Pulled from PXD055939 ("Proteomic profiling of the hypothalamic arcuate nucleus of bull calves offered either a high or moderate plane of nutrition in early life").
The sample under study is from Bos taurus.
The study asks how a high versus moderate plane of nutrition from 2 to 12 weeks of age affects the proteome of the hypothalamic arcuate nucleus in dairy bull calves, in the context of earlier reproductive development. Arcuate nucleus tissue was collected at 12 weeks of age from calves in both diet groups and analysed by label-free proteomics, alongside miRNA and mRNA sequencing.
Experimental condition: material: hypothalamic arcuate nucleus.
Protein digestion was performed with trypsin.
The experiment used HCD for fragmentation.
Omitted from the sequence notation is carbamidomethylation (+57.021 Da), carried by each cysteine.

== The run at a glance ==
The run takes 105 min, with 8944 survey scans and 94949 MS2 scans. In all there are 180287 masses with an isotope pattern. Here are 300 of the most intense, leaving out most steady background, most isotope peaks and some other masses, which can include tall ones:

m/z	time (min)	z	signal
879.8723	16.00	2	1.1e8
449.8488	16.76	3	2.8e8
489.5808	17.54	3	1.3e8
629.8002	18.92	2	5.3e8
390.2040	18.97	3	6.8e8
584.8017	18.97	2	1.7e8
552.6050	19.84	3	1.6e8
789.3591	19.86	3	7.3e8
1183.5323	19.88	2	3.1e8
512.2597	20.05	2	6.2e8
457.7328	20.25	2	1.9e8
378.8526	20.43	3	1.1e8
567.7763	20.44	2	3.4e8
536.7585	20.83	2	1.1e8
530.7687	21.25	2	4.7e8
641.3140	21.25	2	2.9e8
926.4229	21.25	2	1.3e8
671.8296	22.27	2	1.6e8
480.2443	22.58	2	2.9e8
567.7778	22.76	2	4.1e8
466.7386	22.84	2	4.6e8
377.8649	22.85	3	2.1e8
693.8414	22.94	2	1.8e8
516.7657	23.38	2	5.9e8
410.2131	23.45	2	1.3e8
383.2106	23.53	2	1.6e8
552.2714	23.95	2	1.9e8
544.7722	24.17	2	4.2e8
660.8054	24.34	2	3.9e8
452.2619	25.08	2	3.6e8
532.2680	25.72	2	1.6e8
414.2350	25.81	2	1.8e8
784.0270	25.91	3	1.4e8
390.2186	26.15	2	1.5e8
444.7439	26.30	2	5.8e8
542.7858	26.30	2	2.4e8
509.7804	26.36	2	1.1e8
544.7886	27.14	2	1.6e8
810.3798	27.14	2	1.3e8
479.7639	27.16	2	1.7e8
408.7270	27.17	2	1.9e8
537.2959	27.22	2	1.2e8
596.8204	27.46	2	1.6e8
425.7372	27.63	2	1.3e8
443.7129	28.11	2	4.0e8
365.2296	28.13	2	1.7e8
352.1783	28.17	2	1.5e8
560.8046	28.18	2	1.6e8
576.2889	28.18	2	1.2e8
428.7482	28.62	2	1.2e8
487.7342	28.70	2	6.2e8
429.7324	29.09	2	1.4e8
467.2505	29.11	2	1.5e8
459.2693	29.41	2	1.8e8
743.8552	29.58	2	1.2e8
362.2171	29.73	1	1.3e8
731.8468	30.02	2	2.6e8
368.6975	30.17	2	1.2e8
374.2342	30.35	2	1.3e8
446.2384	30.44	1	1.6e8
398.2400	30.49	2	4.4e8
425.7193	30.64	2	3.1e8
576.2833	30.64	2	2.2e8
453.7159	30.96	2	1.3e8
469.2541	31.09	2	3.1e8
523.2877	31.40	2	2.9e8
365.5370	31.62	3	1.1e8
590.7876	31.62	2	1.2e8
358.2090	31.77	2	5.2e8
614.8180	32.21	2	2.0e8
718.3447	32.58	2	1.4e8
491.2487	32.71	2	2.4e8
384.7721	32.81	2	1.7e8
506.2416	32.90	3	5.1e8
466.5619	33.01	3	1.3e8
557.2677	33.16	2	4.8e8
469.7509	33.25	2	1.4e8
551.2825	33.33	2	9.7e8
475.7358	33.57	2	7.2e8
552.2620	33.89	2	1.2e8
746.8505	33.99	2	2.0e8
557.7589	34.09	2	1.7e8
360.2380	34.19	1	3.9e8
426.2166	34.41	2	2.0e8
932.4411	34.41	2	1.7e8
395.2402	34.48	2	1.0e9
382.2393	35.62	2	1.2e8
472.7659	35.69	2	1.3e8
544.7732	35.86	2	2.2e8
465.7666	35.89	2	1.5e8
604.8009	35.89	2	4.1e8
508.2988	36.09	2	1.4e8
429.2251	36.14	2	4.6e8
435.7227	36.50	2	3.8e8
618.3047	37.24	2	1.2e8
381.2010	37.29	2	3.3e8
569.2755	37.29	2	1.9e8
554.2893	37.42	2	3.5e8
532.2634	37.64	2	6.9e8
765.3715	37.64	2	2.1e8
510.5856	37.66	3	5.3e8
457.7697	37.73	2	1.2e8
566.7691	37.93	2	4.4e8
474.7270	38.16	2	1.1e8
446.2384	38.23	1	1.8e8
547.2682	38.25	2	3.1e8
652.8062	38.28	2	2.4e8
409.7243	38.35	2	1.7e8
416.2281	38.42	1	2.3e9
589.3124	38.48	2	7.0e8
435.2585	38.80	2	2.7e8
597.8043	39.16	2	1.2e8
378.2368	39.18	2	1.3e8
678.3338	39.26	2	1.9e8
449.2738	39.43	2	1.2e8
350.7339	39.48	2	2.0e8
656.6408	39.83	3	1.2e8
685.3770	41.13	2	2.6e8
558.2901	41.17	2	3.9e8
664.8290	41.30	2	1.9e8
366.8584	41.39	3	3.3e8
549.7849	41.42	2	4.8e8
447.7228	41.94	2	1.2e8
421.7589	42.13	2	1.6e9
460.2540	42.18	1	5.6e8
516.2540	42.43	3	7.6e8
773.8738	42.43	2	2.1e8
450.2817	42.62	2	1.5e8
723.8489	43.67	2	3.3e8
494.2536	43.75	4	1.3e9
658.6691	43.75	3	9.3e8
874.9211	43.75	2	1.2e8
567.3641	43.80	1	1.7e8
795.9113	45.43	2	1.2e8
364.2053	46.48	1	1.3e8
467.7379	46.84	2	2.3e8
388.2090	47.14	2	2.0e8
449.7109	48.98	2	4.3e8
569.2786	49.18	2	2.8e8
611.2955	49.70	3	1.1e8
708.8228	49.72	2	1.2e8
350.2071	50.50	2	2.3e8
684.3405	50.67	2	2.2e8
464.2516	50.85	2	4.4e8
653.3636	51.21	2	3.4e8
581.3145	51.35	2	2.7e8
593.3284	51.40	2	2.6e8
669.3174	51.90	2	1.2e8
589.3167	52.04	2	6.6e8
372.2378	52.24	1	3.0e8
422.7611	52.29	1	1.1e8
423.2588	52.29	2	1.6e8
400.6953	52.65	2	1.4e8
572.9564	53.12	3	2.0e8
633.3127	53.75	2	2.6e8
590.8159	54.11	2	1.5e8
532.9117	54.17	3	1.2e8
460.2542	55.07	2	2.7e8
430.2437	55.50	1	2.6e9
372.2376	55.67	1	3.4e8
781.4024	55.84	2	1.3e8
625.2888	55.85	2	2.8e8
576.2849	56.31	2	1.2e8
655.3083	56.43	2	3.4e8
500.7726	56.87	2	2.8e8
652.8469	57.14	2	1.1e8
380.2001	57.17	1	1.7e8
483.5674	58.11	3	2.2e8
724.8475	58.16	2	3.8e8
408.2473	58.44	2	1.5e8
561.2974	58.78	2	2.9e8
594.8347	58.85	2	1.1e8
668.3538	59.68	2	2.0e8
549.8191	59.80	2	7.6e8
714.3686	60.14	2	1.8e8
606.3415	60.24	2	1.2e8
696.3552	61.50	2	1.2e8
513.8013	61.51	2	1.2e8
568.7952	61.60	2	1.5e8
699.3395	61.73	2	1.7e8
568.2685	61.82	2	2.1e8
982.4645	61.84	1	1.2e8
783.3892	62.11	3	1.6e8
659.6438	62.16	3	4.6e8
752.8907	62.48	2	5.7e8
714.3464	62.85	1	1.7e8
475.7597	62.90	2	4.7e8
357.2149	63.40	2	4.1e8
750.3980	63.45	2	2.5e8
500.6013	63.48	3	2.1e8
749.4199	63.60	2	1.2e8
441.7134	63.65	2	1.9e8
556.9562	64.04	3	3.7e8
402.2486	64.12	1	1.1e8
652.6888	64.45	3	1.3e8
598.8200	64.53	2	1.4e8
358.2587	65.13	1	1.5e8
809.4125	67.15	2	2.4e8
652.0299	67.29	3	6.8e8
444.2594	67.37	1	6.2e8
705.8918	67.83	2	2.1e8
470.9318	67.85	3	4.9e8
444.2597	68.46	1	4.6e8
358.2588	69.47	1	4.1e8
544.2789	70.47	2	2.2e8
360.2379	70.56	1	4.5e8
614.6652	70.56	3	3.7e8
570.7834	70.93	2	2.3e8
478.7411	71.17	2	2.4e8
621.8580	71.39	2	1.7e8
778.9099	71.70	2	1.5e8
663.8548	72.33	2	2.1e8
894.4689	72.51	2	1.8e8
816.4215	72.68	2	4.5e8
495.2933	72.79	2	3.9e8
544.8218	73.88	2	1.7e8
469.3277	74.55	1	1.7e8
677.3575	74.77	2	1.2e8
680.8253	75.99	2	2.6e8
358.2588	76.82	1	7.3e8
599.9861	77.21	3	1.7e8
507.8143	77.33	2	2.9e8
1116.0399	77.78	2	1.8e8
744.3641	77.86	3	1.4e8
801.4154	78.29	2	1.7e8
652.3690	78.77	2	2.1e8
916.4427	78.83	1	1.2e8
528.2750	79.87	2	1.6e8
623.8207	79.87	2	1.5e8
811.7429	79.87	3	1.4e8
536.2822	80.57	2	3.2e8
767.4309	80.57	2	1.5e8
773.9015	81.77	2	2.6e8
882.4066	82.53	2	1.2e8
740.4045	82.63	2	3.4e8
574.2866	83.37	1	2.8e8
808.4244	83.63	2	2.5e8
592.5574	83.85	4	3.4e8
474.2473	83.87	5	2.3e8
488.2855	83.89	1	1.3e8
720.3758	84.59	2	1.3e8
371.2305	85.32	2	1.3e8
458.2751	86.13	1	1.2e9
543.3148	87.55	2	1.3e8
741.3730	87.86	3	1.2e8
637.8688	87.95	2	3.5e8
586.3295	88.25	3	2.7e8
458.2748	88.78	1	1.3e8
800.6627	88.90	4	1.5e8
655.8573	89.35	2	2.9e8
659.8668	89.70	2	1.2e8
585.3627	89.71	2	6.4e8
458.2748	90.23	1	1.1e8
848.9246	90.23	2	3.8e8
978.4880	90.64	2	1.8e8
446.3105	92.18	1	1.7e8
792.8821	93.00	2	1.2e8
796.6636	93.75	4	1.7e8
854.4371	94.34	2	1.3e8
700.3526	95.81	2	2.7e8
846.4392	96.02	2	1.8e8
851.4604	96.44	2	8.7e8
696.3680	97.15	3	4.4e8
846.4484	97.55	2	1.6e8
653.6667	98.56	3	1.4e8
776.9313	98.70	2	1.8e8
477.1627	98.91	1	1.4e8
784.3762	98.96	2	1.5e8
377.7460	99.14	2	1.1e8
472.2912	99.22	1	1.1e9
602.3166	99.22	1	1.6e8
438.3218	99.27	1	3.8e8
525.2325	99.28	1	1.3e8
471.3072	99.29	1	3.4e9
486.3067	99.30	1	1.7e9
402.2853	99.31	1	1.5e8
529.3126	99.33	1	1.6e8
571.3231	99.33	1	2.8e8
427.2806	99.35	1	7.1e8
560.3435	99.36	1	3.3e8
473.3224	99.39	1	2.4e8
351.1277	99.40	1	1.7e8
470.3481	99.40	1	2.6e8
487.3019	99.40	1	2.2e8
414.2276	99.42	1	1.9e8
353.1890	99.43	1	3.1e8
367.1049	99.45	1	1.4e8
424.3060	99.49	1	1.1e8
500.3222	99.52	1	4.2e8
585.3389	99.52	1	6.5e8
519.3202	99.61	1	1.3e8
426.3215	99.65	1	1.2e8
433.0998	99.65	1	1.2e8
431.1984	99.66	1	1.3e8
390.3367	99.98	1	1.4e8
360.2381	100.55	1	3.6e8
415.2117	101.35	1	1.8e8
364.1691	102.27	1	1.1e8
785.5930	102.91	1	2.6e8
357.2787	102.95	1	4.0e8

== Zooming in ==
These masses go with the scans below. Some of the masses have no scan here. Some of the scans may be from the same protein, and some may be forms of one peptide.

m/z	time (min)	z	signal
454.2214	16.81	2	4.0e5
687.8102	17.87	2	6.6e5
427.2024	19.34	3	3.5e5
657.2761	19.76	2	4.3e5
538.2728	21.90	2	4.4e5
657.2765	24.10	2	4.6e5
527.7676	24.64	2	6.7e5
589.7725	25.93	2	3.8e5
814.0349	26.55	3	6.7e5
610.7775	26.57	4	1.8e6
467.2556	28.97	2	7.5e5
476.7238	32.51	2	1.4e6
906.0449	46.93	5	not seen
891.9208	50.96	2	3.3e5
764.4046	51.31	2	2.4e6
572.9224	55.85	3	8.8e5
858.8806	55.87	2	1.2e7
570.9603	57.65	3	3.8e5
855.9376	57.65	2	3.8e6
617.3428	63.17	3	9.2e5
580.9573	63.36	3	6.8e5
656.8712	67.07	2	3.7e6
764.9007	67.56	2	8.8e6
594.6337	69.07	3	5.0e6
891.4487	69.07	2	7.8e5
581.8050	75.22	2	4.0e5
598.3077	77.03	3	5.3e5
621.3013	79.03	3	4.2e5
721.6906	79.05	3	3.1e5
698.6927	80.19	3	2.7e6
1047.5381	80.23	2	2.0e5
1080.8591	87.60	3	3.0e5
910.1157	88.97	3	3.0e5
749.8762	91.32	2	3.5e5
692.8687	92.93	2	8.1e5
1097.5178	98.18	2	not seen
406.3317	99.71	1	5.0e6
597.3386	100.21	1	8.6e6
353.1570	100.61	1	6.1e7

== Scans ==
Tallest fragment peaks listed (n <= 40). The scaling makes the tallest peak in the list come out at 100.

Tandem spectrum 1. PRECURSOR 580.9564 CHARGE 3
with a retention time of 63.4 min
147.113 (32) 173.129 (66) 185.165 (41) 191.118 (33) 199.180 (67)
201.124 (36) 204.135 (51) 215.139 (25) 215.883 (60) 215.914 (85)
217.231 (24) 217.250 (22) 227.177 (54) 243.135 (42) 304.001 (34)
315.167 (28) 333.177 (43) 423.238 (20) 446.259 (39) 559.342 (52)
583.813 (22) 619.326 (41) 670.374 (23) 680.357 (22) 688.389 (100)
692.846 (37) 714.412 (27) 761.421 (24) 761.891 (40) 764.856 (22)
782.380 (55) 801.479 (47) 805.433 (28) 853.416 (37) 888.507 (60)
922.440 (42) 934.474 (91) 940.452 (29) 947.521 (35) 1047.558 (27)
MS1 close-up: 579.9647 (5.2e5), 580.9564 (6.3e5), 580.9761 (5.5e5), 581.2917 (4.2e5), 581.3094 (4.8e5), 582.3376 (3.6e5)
Matches:
1. ENLM[Oxidation]ASDHLDTPLLR, probability 90%
Source protein: Integrin beta (ITGB4, E1B864)
Annotated peaks: 583.813 is y10++; 619.326 is y11++; 692.846 is y12++; 714.412 is y6; 947.521 is y8-NH3
Another precursor seems to contribute: VSHVSTGGGASLELLEGK, 3+, precursor 580.98. Ions: 147.113 is y1; 204.135 is y2; 333.177 is y3; 423.238 is b4; 446.259 is y4; 559.342 is y5; 688.389 is y6; 782.380 is b9; 853.416 is b10; 888.507 is y8; 940.452 is b11

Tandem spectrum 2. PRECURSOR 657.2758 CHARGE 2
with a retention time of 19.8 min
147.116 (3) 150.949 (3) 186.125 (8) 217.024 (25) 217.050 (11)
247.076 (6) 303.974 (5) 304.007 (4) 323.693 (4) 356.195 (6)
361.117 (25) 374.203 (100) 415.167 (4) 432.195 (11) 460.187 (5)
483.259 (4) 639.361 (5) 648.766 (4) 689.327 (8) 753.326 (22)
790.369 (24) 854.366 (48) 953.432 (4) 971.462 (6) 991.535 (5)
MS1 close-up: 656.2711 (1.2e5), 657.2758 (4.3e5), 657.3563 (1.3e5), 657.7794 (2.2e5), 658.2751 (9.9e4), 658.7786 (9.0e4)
Matches:
1. MDNVTGGM[Oxidation]ETSR, probability 90%
Source protein: Collectin-12 (COLEC12, A6QP79)
Annotated peaks: 247.076 is b2; 361.117 is b3; 460.187 is b4; 648.766 is precursor-NH3++; 753.326 is y7; 790.369 is y8-CH4SO; 854.366 is y8; 953.432 is y9

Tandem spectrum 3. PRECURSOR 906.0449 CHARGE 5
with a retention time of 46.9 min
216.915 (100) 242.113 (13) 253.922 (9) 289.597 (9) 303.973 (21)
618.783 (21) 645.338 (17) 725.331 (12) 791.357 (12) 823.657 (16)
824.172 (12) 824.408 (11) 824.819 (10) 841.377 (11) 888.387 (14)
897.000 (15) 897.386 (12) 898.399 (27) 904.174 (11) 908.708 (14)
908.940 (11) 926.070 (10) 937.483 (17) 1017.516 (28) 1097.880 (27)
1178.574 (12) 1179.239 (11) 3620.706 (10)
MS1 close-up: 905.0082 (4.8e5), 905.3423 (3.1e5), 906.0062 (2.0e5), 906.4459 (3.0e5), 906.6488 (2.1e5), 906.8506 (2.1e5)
Matches: unassigned

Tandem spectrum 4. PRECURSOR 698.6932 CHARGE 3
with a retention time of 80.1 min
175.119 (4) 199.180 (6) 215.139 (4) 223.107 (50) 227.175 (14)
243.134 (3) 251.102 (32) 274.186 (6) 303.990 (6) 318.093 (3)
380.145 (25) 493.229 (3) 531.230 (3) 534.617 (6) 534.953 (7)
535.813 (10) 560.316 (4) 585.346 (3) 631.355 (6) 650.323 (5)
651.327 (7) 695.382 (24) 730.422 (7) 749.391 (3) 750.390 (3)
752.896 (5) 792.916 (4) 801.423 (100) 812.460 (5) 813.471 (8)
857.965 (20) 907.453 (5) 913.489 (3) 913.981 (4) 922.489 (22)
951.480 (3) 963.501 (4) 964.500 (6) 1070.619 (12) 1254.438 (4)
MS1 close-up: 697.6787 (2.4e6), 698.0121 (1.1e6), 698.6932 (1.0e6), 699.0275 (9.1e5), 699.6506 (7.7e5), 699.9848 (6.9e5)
Matches:
1. SYELPDGQVITIGNERFR, probability 90%
Source protein: Actin, cytoplasmic 2 (ACTG1, P63258) (or a close relative)
Annotated peaks: 175.119 is y1; 215.139 is int IT; 223.107 is a2; 243.134 is int EL; 251.102 is b2; 380.145 is b3; 493.229 is b4; 695.382 is y12++; 752.896 is y13++; 792.916 is y14-NH3++; 801.423 is y14++; 857.965 is y15++; 913.489 is y16-H2O++; 913.981 is y16-NH3++; 922.489 is y16++; 951.480 is b17-H2O++

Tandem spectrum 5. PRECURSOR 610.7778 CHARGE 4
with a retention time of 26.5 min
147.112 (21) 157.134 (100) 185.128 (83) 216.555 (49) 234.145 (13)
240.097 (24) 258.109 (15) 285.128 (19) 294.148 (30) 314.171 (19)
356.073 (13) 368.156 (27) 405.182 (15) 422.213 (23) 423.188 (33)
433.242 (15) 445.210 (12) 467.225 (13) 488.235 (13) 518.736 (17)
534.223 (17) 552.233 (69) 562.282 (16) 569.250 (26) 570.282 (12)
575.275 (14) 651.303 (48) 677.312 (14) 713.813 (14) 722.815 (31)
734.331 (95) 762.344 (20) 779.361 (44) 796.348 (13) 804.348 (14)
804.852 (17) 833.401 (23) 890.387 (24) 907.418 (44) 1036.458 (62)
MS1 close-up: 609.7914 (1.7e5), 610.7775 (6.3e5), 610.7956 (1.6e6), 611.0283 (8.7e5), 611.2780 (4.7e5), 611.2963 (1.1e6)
Matches:
1. HQGVM[Oxidation]VGMGQKDCYVGDEAQSK, probability 90%
Source protein: a variant or close relative of Actin, cytoplasmic 2 (ACTG1, P63258)
Annotated peaks: 147.112 is y1; 234.145 is y2; 285.128 is b5++; 405.182 is b4-NH3; 422.213 is b4; 433.242 is y4; 552.233 is b5-NH3; 562.282 is y5; 569.250 is b5; 651.303 is b6-NH3; 677.312 is y6; 713.813 is b13-H2O++; 722.815 is b13++; 734.331 is y7; 804.348 is b14++; 804.852 is b14++ M+1; 833.401 is y8
Another precursor seems to contribute: ALEQQVEEM[Oxidation]K, 2+, precursor 610.80. Ions: 185.128 is b2; 294.148 is y2; 314.171 is b3; 423.188 is y3; 779.361 is y6; 907.418 is y7; 1036.458 is y8

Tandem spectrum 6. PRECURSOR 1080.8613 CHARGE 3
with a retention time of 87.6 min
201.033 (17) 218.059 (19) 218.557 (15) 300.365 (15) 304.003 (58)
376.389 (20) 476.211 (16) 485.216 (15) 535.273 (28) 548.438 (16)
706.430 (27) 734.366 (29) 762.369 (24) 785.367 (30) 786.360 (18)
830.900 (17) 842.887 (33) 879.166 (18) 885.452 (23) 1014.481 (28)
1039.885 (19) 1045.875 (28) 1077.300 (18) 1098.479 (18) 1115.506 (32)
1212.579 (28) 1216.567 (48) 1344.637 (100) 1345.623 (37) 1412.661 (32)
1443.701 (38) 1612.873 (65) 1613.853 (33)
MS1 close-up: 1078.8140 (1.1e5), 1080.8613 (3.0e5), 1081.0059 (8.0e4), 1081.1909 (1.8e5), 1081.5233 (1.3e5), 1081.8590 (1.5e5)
Matches:
1. GCPAVM[Oxidation]PIDHVYGTLGIVGATTTQSYSDVSK, probability 90%
Source protein: Periostin (POSTN, D1Z308)
Annotated peaks: 218.059 is b2; 485.216 is b5; 535.273 is y5; 785.367 is y7; 842.887 is b16++; 1014.481 is y9; 1098.479 is y10-NH3; 1115.506 is y10; 1216.567 is y11; 1344.637 is y13; 1443.701 is y14

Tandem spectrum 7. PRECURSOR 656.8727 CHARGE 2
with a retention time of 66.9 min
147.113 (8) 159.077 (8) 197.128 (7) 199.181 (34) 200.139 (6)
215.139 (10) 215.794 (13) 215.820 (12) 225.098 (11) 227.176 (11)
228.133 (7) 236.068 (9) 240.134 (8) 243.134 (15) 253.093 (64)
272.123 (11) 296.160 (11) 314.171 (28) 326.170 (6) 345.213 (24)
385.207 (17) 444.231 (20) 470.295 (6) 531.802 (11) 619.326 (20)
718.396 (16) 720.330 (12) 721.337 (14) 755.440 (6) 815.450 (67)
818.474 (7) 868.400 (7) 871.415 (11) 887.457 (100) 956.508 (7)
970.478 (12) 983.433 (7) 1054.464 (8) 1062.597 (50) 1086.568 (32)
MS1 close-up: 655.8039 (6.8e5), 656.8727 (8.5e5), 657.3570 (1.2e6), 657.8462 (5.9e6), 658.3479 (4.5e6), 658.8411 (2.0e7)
Matches:
1. IIDGVPVEITEK, probability 90%
Source protein: Periostin (POSTN, D1Z308)
Annotated peaks: 147.113 is y1; 199.181 is a2; 227.176 is b2; 272.123 is int DGV; 326.170 is int PVE; 385.207 is int IDGV; 619.326 is y5; 718.396 is y6; 815.450 is y7; 1086.568 is y10
Another precursor seems to contribute: DHPFGFVAVPTK, 2+, precursor 657.85. Ions: 253.093 is b2; 345.213 is y3; 818.474 is y8; 871.415 is b8; 970.478 is b9; 1062.597 is y10

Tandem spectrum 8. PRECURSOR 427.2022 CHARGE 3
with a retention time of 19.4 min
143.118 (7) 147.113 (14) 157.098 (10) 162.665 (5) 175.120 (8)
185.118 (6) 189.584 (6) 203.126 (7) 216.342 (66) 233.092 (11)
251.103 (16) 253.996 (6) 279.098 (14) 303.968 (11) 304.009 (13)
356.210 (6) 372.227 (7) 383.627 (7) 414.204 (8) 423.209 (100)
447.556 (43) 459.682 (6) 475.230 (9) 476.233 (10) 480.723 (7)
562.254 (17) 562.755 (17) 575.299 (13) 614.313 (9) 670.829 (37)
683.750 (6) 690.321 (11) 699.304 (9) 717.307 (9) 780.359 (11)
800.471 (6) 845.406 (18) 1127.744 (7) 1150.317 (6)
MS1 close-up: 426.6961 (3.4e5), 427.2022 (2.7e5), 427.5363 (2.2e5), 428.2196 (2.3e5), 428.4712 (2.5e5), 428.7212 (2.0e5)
Matches:
1. GVYDPGRDGSEK, probability 90%
Source protein: RING finger protein 11 (RNF11, Q08DI6)
Annotated peaks: 147.113 is y1; 157.098 is b2; 414.204 is y8-H2O++; 423.209 is y8++; 480.723 is y9++; 562.254 is y10++; 562.755 is y10++ M+1; 845.406 is y8

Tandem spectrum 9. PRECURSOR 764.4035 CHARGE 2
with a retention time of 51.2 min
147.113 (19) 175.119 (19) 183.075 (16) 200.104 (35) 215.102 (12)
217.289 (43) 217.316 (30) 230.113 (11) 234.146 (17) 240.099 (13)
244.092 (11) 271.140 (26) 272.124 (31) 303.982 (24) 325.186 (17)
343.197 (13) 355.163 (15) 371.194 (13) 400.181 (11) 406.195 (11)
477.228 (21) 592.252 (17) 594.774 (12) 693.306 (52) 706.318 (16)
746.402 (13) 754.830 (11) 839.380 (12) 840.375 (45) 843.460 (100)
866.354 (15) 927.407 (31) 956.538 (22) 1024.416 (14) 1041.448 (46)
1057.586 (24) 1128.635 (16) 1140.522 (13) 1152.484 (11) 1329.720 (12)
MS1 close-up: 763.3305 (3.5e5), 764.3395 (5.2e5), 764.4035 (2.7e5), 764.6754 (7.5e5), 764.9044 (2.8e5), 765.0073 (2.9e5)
Matches: unassigned

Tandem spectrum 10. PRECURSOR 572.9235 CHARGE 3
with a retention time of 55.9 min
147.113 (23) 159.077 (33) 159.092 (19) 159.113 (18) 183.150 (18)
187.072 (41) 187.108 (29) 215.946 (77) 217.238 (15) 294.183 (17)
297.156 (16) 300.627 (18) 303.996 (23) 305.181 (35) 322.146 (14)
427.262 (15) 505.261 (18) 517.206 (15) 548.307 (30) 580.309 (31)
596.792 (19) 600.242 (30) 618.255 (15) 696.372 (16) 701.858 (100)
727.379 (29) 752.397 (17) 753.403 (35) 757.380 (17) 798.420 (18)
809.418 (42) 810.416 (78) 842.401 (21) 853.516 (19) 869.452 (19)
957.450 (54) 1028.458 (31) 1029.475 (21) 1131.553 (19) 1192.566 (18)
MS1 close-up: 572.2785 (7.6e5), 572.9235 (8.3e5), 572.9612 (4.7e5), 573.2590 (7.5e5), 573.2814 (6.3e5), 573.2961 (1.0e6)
Matches:
1. PSQGM[Oxidation]TAADDFFQGTK, probability 75%
2. P[Oxidation]SQGMTAADDFFQGTK, probability 20%
Source protein: Dihydropyrimidinase-related protein 1 (CRMP1, A0AAA9TEG5)
Annotated peaks (best match): 147.113 is y1; 305.181 is y3; 517.206 is b5; 580.309 is y5; 600.242 is b6-H2O; 618.255 is b6; 727.379 is y6; 842.401 is y7; 1028.458 is y9

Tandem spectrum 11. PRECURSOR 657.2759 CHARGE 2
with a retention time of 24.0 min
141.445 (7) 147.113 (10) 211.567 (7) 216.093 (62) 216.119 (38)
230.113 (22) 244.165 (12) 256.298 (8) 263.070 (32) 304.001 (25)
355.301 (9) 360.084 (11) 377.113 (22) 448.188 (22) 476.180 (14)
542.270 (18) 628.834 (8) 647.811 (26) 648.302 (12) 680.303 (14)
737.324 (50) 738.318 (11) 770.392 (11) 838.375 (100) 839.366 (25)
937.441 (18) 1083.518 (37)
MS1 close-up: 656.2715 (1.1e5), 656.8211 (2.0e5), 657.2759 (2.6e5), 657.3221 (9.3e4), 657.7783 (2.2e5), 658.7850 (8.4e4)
Matches:
1. M[Oxidation]DNVTGGMETSR, probability 90%
Source protein: Collectin-12 (COLEC12, A6QP79)
Annotated peaks: 263.070 is b2; 360.084 is b3-NH3; 377.113 is b3; 448.188 is a4; 476.180 is b4; 680.303 is y6; 737.324 is y7; 838.375 is y8; 937.441 is y9

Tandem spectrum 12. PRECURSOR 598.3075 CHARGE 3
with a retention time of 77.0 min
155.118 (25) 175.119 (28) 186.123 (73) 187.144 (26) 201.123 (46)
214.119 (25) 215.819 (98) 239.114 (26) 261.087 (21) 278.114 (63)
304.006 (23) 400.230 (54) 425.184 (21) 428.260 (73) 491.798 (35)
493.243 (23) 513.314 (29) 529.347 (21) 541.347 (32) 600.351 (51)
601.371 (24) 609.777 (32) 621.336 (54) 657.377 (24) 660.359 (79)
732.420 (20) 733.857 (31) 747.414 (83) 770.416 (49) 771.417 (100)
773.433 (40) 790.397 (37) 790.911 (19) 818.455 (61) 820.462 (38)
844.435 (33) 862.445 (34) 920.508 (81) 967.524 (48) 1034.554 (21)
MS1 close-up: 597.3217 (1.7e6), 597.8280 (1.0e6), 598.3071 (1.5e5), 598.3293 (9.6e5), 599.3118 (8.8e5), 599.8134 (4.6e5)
Matches:
1. NVISLTEDVEEFRNK, probability 60%
Source protein: Integrin beta (ITGB4, E1B864), if the peptide is right
Annotated peaks: 186.123 is a2; 214.119 is b2; 400.230 is y3-NH3; 733.857 is y12++; 790.397 is y13++

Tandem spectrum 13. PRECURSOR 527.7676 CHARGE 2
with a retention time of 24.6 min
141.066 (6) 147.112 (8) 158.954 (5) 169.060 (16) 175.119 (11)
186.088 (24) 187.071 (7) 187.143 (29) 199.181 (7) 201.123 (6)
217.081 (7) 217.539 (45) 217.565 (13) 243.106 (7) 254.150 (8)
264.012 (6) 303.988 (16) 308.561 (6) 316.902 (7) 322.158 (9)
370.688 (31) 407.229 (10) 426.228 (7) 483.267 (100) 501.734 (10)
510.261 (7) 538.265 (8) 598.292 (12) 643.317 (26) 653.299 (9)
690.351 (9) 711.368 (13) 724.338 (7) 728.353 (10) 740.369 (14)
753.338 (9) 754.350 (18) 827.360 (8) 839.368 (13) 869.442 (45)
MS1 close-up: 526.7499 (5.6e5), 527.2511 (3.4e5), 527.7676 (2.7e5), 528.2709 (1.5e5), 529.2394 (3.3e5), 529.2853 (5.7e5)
Matches:
1. GQGTLDPGGPR, probability 99%
Source protein: Chromobox 8 (CBX8, Q0P596)
Annotated peaks: 169.060 is b2-NH3; 175.119 is y1; 186.088 is b2; 243.106 is b3; 426.228 is y9-H2O++; 483.267 is y5; 598.292 is y6; 711.368 is y7; 869.442 is y9

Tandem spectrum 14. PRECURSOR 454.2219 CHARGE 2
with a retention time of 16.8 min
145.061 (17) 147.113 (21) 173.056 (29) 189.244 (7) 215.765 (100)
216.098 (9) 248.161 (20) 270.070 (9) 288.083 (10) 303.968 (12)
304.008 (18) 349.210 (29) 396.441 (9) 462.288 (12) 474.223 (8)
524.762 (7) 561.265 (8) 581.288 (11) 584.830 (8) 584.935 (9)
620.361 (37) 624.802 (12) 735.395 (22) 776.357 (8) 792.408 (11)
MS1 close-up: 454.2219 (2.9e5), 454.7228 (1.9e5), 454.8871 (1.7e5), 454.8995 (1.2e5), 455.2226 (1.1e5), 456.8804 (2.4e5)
Matches:
1. DGDGTITTK, probability 99%
Source protein: Calmodulin (CALM, P62157)
Annotated peaks: 145.061 is a2; 147.113 is y1; 173.056 is b2; 248.161 is y2; 270.070 is b3-H2O; 288.083 is b3; 349.210 is y3; 462.288 is y4; 620.361 is y6; 735.395 is y7; 792.408 is y8

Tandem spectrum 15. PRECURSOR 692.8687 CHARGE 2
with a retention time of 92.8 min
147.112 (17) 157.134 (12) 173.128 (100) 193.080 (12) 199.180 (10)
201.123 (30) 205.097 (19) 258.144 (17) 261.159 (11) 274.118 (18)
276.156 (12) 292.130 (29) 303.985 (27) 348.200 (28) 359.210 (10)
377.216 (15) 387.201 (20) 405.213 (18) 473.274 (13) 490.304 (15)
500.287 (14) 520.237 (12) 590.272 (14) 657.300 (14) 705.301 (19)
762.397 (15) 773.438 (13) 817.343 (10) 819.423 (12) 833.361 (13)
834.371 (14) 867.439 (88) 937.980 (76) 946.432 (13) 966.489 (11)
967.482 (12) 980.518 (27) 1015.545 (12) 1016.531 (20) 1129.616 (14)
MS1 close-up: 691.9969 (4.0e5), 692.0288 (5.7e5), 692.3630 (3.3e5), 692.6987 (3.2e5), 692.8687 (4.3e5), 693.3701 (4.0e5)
Matches:
1. FGSLLPIHPVMSS, probability 99%
Source protein: Serine/threonine-protein phosphatase 2A activator (PTPA, Q2KJ44)
Annotated peaks: 193.080 is y2; 205.097 is b2; 258.144 is int GSL; 274.118 is b3-H2O; 292.130 is b3; 348.200 is int PIH; 377.216 is a4; 387.201 is b4-H2O; 405.213 is b4; 500.287 is b5-H2O; 520.237 is y5; 657.300 is y6; 867.439 is y8; 980.518 is y9

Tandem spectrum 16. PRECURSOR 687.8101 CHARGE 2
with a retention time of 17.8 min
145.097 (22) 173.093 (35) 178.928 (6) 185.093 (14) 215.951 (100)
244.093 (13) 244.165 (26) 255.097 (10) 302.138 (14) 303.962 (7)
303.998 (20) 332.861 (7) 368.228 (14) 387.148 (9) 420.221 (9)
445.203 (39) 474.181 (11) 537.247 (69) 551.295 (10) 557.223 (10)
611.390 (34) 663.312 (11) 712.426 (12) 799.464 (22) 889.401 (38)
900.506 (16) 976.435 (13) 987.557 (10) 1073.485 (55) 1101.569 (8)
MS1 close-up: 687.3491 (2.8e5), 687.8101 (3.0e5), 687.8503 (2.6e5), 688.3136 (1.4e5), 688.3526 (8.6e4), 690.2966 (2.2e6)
Matches:
1. TAEPSPEQDGTSR, probability 99%
Source protein: Paralemmin 2 (PALM2, A0ABI0P5V1)
Annotated peaks: 145.097 is a2; 173.093 is b2; 185.093 is int PS; 244.093 is int QD; 302.138 is b3; 420.221 is y4; 445.203 is y8++; 537.247 is y10++; 663.312 is y6; 889.401 is y8; 976.435 is y9; 1073.485 is y10

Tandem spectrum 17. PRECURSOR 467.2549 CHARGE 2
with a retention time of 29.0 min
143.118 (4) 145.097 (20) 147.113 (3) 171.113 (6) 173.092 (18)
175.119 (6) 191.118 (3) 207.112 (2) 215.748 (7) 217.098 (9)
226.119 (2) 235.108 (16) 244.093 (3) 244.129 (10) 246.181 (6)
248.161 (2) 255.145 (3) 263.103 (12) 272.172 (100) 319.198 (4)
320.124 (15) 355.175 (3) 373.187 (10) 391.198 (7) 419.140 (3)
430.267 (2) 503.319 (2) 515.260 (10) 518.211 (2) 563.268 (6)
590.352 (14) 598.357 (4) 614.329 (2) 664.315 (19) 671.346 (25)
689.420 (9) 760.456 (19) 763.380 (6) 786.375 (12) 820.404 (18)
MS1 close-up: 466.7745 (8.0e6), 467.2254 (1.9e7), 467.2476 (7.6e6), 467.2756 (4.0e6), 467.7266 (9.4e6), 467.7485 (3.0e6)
Matches:
1. YATPAPSVK, probability 90%
Source protein: Dihydropyrimidinase-related protein 1 (CRMP1, A0AAA9TEG5)
Annotated peaks: 147.113 is y1; 207.112 is a2; 217.098 is b2-H2O; 235.108 is b2; 246.181 is y2; 430.267 is y4; 598.357 is y6
Another precursor seems to contribute: TAAVSAIATK, 2+, precursor 466.77. Ions: 173.092 is b2; 244.129 is b3; 248.161 is y2; 319.198 is y3; 503.319 is y5; 590.352 is y6; 689.420 is y7; 760.456 is y8

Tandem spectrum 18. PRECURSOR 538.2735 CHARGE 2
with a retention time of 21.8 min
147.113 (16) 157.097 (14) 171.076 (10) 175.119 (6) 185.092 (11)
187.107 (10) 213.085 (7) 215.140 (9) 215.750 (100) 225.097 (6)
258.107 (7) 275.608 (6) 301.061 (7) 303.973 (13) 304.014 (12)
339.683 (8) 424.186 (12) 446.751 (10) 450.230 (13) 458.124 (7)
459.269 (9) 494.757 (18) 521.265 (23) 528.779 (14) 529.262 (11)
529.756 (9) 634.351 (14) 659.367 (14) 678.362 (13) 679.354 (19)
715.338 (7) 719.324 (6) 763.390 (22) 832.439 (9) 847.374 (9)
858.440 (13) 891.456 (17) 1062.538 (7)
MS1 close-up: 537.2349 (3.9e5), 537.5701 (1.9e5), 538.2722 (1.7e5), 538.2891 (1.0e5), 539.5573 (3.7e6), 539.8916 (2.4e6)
Matches:
1. SPQELASTSR, probability 99%
Source protein: Chromobox 8 (CBX8, Q0P596)
Annotated peaks: 157.097 is a2; 175.119 is y1; 185.092 is b2; 424.186 is b4-H2O; 450.230 is y4; 494.757 is y9++; 521.265 is y5; 529.262 is precursor-H2O++; 529.756 is precursor-NH3++; 634.351 is y6; 763.390 is y7; 891.456 is y8

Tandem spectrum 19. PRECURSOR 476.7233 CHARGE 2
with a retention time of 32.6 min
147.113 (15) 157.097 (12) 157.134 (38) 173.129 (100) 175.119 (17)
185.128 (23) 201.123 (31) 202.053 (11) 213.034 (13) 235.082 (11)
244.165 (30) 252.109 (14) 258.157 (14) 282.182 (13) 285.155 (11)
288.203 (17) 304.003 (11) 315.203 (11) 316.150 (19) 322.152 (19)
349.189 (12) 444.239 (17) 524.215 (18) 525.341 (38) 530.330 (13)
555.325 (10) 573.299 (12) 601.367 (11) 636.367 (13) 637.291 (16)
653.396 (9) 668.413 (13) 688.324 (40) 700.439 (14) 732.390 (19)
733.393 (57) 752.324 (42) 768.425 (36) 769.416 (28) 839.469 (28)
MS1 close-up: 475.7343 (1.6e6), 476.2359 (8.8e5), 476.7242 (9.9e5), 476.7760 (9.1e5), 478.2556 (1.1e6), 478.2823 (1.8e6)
Matches:
1. SLDLSDM[Oxidation]R, probability 98%
Source protein: Pituitary adenylate cyclase-activating polypeptide type I receptor (ADCYAP1R1, Q29627)
Annotated peaks: 173.129 is a2; 175.119 is y1; 201.123 is b2; 258.157 is y2-CH4SO; 316.150 is b3; 322.152 is y2; 524.215 is y4; 573.299 is y5-CH4SO; 637.291 is y5; 688.324 is y6-CH4SO; 752.324 is y6

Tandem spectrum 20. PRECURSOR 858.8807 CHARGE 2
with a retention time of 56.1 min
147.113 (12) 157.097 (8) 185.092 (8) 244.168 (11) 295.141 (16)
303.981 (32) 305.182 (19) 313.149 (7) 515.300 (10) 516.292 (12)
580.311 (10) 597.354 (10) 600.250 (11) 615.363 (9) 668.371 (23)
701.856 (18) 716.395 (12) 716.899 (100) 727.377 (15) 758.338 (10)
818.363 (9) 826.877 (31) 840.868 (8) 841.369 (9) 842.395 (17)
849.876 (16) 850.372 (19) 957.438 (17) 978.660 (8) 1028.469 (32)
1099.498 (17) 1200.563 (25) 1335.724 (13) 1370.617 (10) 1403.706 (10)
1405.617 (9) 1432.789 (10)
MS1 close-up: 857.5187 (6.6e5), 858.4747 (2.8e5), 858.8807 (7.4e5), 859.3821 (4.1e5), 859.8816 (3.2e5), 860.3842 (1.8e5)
Matches:
1. PSQGM[Oxidation]TAADDFFQGTK, probability 99%
Source protein: Dihydropyrimidinase-related protein 1 (CRMP1, A0AAA9TEG5)
Annotated peaks: 147.113 is y1; 157.097 is a2; 185.092 is b2; 295.141 is b3-H2O; 305.182 is y3; 313.149 is b3; 580.311 is y5; 600.250 is b6-H2O; 727.377 is y6; 758.338 is y14-NH3++; 826.877 is precursor-CH4SO++; 842.395 is y7; 849.876 is precursor-H2O++; 850.372 is precursor-NH3++; 957.438 is y8; 1028.469 is y9; 1099.498 is y10; 1200.563 is y11

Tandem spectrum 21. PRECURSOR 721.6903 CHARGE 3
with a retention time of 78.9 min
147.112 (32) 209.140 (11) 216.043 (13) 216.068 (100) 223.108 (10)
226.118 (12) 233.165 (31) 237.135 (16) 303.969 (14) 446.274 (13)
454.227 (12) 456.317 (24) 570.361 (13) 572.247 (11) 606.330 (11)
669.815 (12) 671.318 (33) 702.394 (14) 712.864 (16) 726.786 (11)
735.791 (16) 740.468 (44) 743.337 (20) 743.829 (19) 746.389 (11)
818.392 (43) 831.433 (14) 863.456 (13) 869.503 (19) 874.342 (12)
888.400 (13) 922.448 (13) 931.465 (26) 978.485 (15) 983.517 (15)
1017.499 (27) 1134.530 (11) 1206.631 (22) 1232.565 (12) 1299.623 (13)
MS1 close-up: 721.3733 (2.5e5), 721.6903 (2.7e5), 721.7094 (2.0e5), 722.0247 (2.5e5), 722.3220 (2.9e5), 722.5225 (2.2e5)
Matches:
1. M[Oxidation]SSHLVFINTGEEQQWIK, probability 99%
Source protein: Collectin-12 (COLEC12, A6QP79)
Annotated peaks: 147.112 is y1; 446.274 is y3; 572.247 is b5; 671.318 is b6; 702.394 is y5; 818.392 is b7; 831.433 is y6; 931.465 is b8; 1017.499 is y8

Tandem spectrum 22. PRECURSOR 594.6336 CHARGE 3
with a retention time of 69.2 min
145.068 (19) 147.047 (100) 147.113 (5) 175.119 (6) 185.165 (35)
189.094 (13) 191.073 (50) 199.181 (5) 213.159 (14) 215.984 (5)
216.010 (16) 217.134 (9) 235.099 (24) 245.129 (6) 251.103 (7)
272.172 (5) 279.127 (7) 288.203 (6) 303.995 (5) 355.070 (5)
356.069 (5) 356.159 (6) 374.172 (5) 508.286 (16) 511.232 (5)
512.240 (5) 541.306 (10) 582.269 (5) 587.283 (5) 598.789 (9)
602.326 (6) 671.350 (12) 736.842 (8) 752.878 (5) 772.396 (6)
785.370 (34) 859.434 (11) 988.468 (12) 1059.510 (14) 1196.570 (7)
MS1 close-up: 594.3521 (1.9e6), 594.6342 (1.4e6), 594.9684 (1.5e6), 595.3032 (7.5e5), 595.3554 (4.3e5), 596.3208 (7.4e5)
Matches:
1. LVPFEHAESTYGLYR, probability 99%
Source protein: 6-phosphogluconolactonase (PGLS, Q2TBQ8)
Annotated peaks: 175.119 is y1; 185.165 is a2; 213.159 is b2; 356.159 is int PFE-H2O; 374.172 is int PFE; 508.286 is y4; 511.232 is int PFEH; 582.269 is int PFEHA; 598.789 is y10++; 671.350 is y5; 736.842 is y12++; 772.396 is y6; 785.370 is y13++; 859.434 is y7; 988.468 is y8; 1059.510 is y9; 1196.570 is y10

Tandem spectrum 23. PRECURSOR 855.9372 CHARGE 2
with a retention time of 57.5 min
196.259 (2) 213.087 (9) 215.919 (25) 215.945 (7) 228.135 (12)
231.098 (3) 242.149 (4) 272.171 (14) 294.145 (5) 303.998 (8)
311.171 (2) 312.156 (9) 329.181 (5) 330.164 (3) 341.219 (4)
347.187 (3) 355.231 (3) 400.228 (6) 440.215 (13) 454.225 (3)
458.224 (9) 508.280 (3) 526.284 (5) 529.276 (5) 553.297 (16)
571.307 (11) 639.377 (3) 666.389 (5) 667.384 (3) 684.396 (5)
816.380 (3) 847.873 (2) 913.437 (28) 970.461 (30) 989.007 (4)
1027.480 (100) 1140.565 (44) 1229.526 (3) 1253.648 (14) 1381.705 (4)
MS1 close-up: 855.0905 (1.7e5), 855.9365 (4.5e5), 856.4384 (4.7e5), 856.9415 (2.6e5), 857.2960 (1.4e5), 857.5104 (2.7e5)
Matches:
1. ETVQLLGGPGTEEGAPR, probability 99%
Source protein: (3R)-3-hydroxyacyl-CoA dehydrogenase (HSD17B8, A0AAF6DLJ3)
Annotated peaks: 213.087 is b2-H2O; 228.135 is int VQ; 231.098 is b2; 242.149 is int QL; 272.171 is y2; 311.171 is int TVQ-H2O; 312.156 is b3-H2O; 329.181 is int TVQ; 330.164 is b3; 341.219 is int VQL; 355.231 is int QLL; 400.228 is y4; 440.215 is b4-H2O; 458.224 is b4; 529.276 is y5; 553.297 is b5-H2O; 571.307 is b5; 666.389 is b6-H2O; 684.396 is b6; 816.380 is y8; 913.437 is y9; 970.461 is y10; 1027.480 is y11; 1140.565 is y12; 1253.648 is y13; 1381.705 is y14

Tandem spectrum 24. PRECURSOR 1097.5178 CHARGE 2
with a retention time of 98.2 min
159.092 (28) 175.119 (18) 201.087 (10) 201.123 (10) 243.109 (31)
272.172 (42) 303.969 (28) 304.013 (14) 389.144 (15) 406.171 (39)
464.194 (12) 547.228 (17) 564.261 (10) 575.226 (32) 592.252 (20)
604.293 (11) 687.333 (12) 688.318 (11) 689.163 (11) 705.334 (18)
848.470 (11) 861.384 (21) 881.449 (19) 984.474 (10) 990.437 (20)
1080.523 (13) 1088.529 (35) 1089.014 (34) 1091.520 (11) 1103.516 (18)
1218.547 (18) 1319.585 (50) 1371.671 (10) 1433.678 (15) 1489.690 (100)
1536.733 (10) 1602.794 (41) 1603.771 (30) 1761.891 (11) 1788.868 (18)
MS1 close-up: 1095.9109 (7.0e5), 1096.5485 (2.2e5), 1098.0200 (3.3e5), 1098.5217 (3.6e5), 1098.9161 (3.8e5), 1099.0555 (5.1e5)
Matches:
1. QNYWIGLTDLEQENEWR, probability 99%
Source protein: Collectin-12 (COLEC12, A6QP79)
Annotated peaks: 159.092 is immonium W; 175.119 is y1; 243.109 is b2; 389.144 is b3-NH3; 406.171 is b3; 464.194 is int NYW; 564.261 is a4; 575.226 is b4-NH3; 592.252 is b4; 604.293 is y4; 687.333 is b5-H2O; 688.318 is b5-NH3; 705.334 is b5; 861.384 is y6; 990.437 is y7; 1088.529 is precursor-H2O++; 1089.014 is precursor-NH3++; 1091.520 is b9; 1103.516 is y8; 1218.547 is y9; 1319.585 is y10; 1489.690 is y12; 1602.794 is y13; 1788.868 is y14

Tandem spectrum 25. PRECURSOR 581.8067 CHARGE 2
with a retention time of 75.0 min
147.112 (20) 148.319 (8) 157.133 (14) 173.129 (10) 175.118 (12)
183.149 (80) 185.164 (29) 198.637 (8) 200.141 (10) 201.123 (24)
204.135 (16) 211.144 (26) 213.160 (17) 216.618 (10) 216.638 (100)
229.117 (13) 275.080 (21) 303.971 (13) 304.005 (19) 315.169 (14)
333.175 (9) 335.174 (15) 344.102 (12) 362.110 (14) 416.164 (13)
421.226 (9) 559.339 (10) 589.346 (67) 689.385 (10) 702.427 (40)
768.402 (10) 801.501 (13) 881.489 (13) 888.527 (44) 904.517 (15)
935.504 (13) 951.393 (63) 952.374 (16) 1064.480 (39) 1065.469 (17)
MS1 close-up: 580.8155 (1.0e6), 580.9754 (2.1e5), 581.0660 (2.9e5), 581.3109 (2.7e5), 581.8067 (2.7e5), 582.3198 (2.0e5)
Matches:
1. CNSVLPGFIR, probability 99%
Source protein: (3R)-3-hydroxyacyl-CoA dehydrogenase (HSD17B8, A0AAF6DLJ3)
Annotated peaks: 175.118 is y1; 275.080 is b2; 344.102 is b3-H2O; 362.110 is b3; 589.346 is y5; 702.427 is y6; 801.501 is y7; 888.527 is y8

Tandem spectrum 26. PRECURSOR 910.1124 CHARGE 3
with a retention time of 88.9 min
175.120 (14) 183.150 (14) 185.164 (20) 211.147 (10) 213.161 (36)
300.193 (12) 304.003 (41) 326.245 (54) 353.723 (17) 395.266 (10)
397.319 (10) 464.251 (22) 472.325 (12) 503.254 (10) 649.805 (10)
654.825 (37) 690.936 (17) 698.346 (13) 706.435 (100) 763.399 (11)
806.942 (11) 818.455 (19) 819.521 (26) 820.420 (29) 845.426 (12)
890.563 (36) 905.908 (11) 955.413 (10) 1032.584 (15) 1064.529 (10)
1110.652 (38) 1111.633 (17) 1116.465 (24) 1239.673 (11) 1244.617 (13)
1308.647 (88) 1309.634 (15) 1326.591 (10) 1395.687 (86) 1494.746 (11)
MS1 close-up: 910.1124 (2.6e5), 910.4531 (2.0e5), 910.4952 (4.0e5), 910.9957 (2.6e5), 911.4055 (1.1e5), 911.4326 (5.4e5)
Matches:
1. M[Oxidation]DSGDGVTHTVPIYEGYALPHAILR, probability 90%
Source protein: Actin, cytoplasmic 2 (ACTG1, P63258) (or a close relative)
Annotated peaks: 175.120 is y1; 353.723 is y6++; 472.325 is y4; 503.254 is int PIYE; 706.435 is y6; 806.942 is y14++; 819.521 is y7; 890.563 is y8; 955.413 is b18++; 1110.652 is y10; 1116.465 is b11; 1239.673 is y11; 1326.591 is b13

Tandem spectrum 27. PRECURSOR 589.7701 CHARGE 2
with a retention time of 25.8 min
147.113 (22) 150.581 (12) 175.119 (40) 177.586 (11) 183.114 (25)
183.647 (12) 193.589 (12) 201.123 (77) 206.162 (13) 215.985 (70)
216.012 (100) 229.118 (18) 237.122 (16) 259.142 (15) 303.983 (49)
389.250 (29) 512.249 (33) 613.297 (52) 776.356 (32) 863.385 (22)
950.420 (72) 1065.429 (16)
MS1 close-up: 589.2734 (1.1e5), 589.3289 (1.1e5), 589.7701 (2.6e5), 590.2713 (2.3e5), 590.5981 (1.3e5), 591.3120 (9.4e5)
Matches:
1. EVSSYTYSSR, probability 99%
Source protein: Lymphocyte antigen 75 (LY75, E1BC77)
Annotated peaks: 175.119 is y1; 201.123 is a2; 229.118 is b2; 512.249 is y4; 613.297 is y5; 776.356 is y6; 863.385 is y7; 950.420 is y8

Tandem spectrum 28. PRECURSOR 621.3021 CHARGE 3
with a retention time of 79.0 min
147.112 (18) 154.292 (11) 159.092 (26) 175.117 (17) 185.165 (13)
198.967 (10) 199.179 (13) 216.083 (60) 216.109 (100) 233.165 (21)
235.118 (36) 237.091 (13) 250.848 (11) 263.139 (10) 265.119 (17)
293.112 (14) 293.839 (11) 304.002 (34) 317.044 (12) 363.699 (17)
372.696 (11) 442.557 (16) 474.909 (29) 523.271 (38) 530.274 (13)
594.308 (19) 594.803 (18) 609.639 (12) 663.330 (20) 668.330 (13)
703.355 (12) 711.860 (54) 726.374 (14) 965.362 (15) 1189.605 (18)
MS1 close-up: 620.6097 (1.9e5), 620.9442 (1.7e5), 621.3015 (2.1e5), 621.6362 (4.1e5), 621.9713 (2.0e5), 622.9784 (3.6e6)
Matches: no confident match

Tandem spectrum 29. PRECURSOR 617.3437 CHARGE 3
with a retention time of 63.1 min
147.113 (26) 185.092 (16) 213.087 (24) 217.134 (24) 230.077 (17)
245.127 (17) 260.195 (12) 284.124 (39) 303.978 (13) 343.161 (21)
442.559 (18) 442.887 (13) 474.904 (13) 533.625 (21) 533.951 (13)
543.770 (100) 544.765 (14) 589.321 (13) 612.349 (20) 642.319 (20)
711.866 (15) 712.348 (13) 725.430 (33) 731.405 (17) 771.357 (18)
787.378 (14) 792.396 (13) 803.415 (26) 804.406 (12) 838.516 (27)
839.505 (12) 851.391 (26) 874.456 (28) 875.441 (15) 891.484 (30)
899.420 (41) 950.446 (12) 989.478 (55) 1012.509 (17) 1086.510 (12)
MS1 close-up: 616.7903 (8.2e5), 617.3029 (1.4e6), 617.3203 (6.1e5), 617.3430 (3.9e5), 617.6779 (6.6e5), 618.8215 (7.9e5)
Matches:
1. RQELDEQILLLQHSK, probability 99%
Source protein: Paralemmin 2 (PALM2, A0ABI0P5V1)
Annotated peaks: 147.113 is y1; 612.349 is y5; 642.319 is b5; 725.430 is y6; 731.405 is b12-H2O++; 771.357 is b6; 838.516 is y7; 899.420 is b7; 1012.509 is b8

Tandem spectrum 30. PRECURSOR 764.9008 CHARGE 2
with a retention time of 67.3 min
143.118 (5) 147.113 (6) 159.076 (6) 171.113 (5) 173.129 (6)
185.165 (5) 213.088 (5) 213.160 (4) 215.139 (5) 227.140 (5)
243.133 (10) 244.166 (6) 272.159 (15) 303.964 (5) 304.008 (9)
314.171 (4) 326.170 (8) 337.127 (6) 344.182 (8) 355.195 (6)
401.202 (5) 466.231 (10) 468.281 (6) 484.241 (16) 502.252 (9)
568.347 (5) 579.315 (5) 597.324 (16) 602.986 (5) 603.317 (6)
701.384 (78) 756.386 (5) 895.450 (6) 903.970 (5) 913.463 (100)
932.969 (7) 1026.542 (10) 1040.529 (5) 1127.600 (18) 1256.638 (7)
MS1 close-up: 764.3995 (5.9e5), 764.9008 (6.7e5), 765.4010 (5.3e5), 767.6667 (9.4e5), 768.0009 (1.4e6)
Matches:
1. SALETLPDPGALSEK at M+1, probability 99%
Source protein: Calcitonin (LOC514876, G3MWP4)
Annotated peaks: 147.113 is y1; 159.076 is b2; 213.088 is int PD; 215.139 is int TL; 243.133 is int LE; 244.166 is a3; 272.159 is b3; 314.171 is int ALE; 326.170 is int LPD; 344.182 is int LET; 401.202 is b4; 484.241 is b5-H2O; 502.252 is b5; 597.324 is b6-H2O; 701.384 is y7; 895.450 is y9-H2O; 913.463 is y9; 1026.542 is y10; 1127.600 is y11; 1256.638 is y12

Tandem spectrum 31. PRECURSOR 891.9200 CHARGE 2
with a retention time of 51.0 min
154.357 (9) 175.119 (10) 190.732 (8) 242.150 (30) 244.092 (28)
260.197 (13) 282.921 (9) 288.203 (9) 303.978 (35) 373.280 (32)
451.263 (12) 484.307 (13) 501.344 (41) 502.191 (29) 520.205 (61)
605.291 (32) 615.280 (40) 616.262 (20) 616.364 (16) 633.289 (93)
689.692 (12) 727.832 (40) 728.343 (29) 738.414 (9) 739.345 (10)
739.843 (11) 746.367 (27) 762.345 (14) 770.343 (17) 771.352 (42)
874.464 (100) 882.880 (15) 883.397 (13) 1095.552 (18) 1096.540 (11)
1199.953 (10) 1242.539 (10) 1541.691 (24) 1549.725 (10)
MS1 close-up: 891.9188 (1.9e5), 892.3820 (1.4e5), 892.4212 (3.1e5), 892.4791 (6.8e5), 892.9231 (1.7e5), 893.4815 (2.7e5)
Matches:
1. LQSPDM[Oxidation]GGNESSIYLR, probability 90%
Source protein: a variant or close relative of Pituitary adenylate cyclase-activating polypeptide type I receptor (ADCYAP1R1, Q29627)
Annotated peaks: 175.119 is y1; 242.150 is b2; 288.203 is y2; 451.263 is y3; 727.832 is y13++; 738.414 is y6; 739.345 is y14-CH4SO++; 739.843 is y14-CH4SO++ M+1; 762.345 is y14-H2O++; 771.352 is y14++; 1095.552 is y10; 1541.691 is y14

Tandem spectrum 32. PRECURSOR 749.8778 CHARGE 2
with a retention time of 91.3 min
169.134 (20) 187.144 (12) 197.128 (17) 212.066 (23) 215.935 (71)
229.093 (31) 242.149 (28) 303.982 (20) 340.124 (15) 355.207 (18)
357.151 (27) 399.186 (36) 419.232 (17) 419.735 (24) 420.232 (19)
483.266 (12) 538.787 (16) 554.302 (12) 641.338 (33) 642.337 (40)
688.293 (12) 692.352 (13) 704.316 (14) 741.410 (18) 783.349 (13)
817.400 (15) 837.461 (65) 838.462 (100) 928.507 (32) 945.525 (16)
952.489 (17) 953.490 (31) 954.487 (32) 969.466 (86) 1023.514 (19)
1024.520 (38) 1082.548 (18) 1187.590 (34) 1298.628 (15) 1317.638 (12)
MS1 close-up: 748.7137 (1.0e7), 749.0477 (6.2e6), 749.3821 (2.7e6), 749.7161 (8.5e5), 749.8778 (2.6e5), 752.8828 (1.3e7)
Matches:
1. DSLTLPFQFSSEK, probability 50%
Source protein: Elongator complex protein 5 (ELP5, A0AAA9TZP1), if the peptide is right
Annotated peaks: 399.186 is b4-H2O; 692.352 is y12++; 969.466 is y8; 1082.548 is y9

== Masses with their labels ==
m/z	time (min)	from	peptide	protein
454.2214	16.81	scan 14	DGDGTITTK	CALM
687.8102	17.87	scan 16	TAEPSPEQDGTSR	PALM2
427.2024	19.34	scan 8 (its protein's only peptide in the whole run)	GVYDPGRDGSEK	RNF11 (rests on one peptide)
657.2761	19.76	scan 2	MDNVTGGM[Oxidation]ETSR	COLEC12
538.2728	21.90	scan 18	SPQELASTSR	CBX8
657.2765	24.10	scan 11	M[Oxidation]DNVTGGMETSR	COLEC12
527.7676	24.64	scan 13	GQGTLDPGGPR	CBX8
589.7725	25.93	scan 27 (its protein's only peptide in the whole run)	EVSSYTYSSR	LY75 (rests on one peptide)
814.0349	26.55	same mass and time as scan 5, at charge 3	HQGVM[Oxidation]VGMGQKDCYVGDEAQSK	a variant or close relative of ACTG1
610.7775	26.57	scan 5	HQGVM[Oxidation]VGMGQKDCYVGDEAQSK	a variant or close relative of ACTG1
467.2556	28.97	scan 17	YATPAPSVK	CRMP1
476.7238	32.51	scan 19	SLDLSDM[Oxidation]R	ADCYAP1R1
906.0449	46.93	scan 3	not assigned	-
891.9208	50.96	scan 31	LQSPDM[Oxidation]GGNESSIYLR	a variant or close relative of ADCYAP1R1
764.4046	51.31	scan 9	not assigned	-
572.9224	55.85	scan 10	PSQGM[Oxidation]TAADDFFQGTK (site uncertain)	CRMP1
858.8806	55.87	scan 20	PSQGM[Oxidation]TAADDFFQGTK	CRMP1
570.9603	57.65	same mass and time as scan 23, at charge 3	ETVQLLGGPGTEEGAPR	HSD17B8
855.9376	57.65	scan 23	ETVQLLGGPGTEEGAPR	HSD17B8
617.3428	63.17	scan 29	RQELDEQILLLQHSK	PALM2
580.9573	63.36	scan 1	ENLM[Oxidation]ASDHLDTPLLR	ITGB4
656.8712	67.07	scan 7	IIDGVPVEITEK	POSTN
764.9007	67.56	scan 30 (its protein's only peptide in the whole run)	SALETLPDPGALSEK at M+1	Calcitonin (G3MWP4) (rests on one peptide)
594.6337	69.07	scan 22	LVPFEHAESTYGLYR	PGLS
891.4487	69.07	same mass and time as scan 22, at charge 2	LVPFEHAESTYGLYR	PGLS
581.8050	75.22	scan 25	CNSVLPGFIR	HSD17B8
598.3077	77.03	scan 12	NVISLTEDVEEFRNK (uncertain)	ITGB4, if the peptide is right
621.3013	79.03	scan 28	not assigned	-
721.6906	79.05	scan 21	M[Oxidation]SSHLVFINTGEEQQWIK	COLEC12
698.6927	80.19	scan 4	SYELPDGQVITIGNERFR	ACTG1 (or a close relative)
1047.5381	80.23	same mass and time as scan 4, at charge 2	SYELPDGQVITIGNERFR	ACTG1 (or a close relative)
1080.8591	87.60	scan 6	GCPAVM[Oxidation]PIDHVYGTLGIVGATTTQSYSDVSK	POSTN
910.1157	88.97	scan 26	M[Oxidation]DSGDGVTHTVPIYEGYALPHAILR	ACTG1 (or a close relative)
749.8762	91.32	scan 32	DSLTLPFQFSSEK (uncertain)	ELP5, if the peptide is right
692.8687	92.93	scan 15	FGSLLPIHPVMSS	PTPA
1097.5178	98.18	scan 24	QNYWIGLTDLEQENEWR	COLEC12
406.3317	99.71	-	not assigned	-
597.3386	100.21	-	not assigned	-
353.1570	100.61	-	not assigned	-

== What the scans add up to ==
- Scans 2, 11, 21 and 24: 3 peptides of Collectin-12 (COLEC12, A6QP79). These scans cover residues 65-76, 638-655 and 662-678 of its 742 residues.
- Scans 4, 5 and 26: 3 peptides of Actin, cytoplasmic 2 (ACTG1, P63258) or of its close relatives.
- Scans 6 and 7: 2 peptides of Periostin (POSTN, D1Z308). These scans cover residues 91-121 and 736-747 of its 836 residues.
- Scans 10, 17 and 20: 2 peptides of Dihydropyrimidinase-related protein 1 (CRMP1, A0AAA9TEG5). These scans cover residues 193-208 and 626-634 of its 686 residues.
- Scans 13 and 18: 2 peptides of Chromobox 8 (CBX8, Q0P596). These scans cover residues 110-119 and 284-294 of its 377 residues.
- Scans 16 and 29: 2 peptides of Paralemmin 2 (PALM2, A0ABI0P5V1). These scans cover residues 24-38 and 147-159 of its 407 residues.
- Scans 19 and 31: 2 peptides of Pituitary adenylate cyclase-activating polypeptide type I receptor (ADCYAP1R1, Q29627) or of its close relatives.
- Scans 23 and 25: 2 peptides of (3R)-3-hydroxyacyl-CoA dehydrogenase (HSD17B8, A0AAF6DLJ3). These scans cover residues 48-64 and 199-208 of its 266 residues.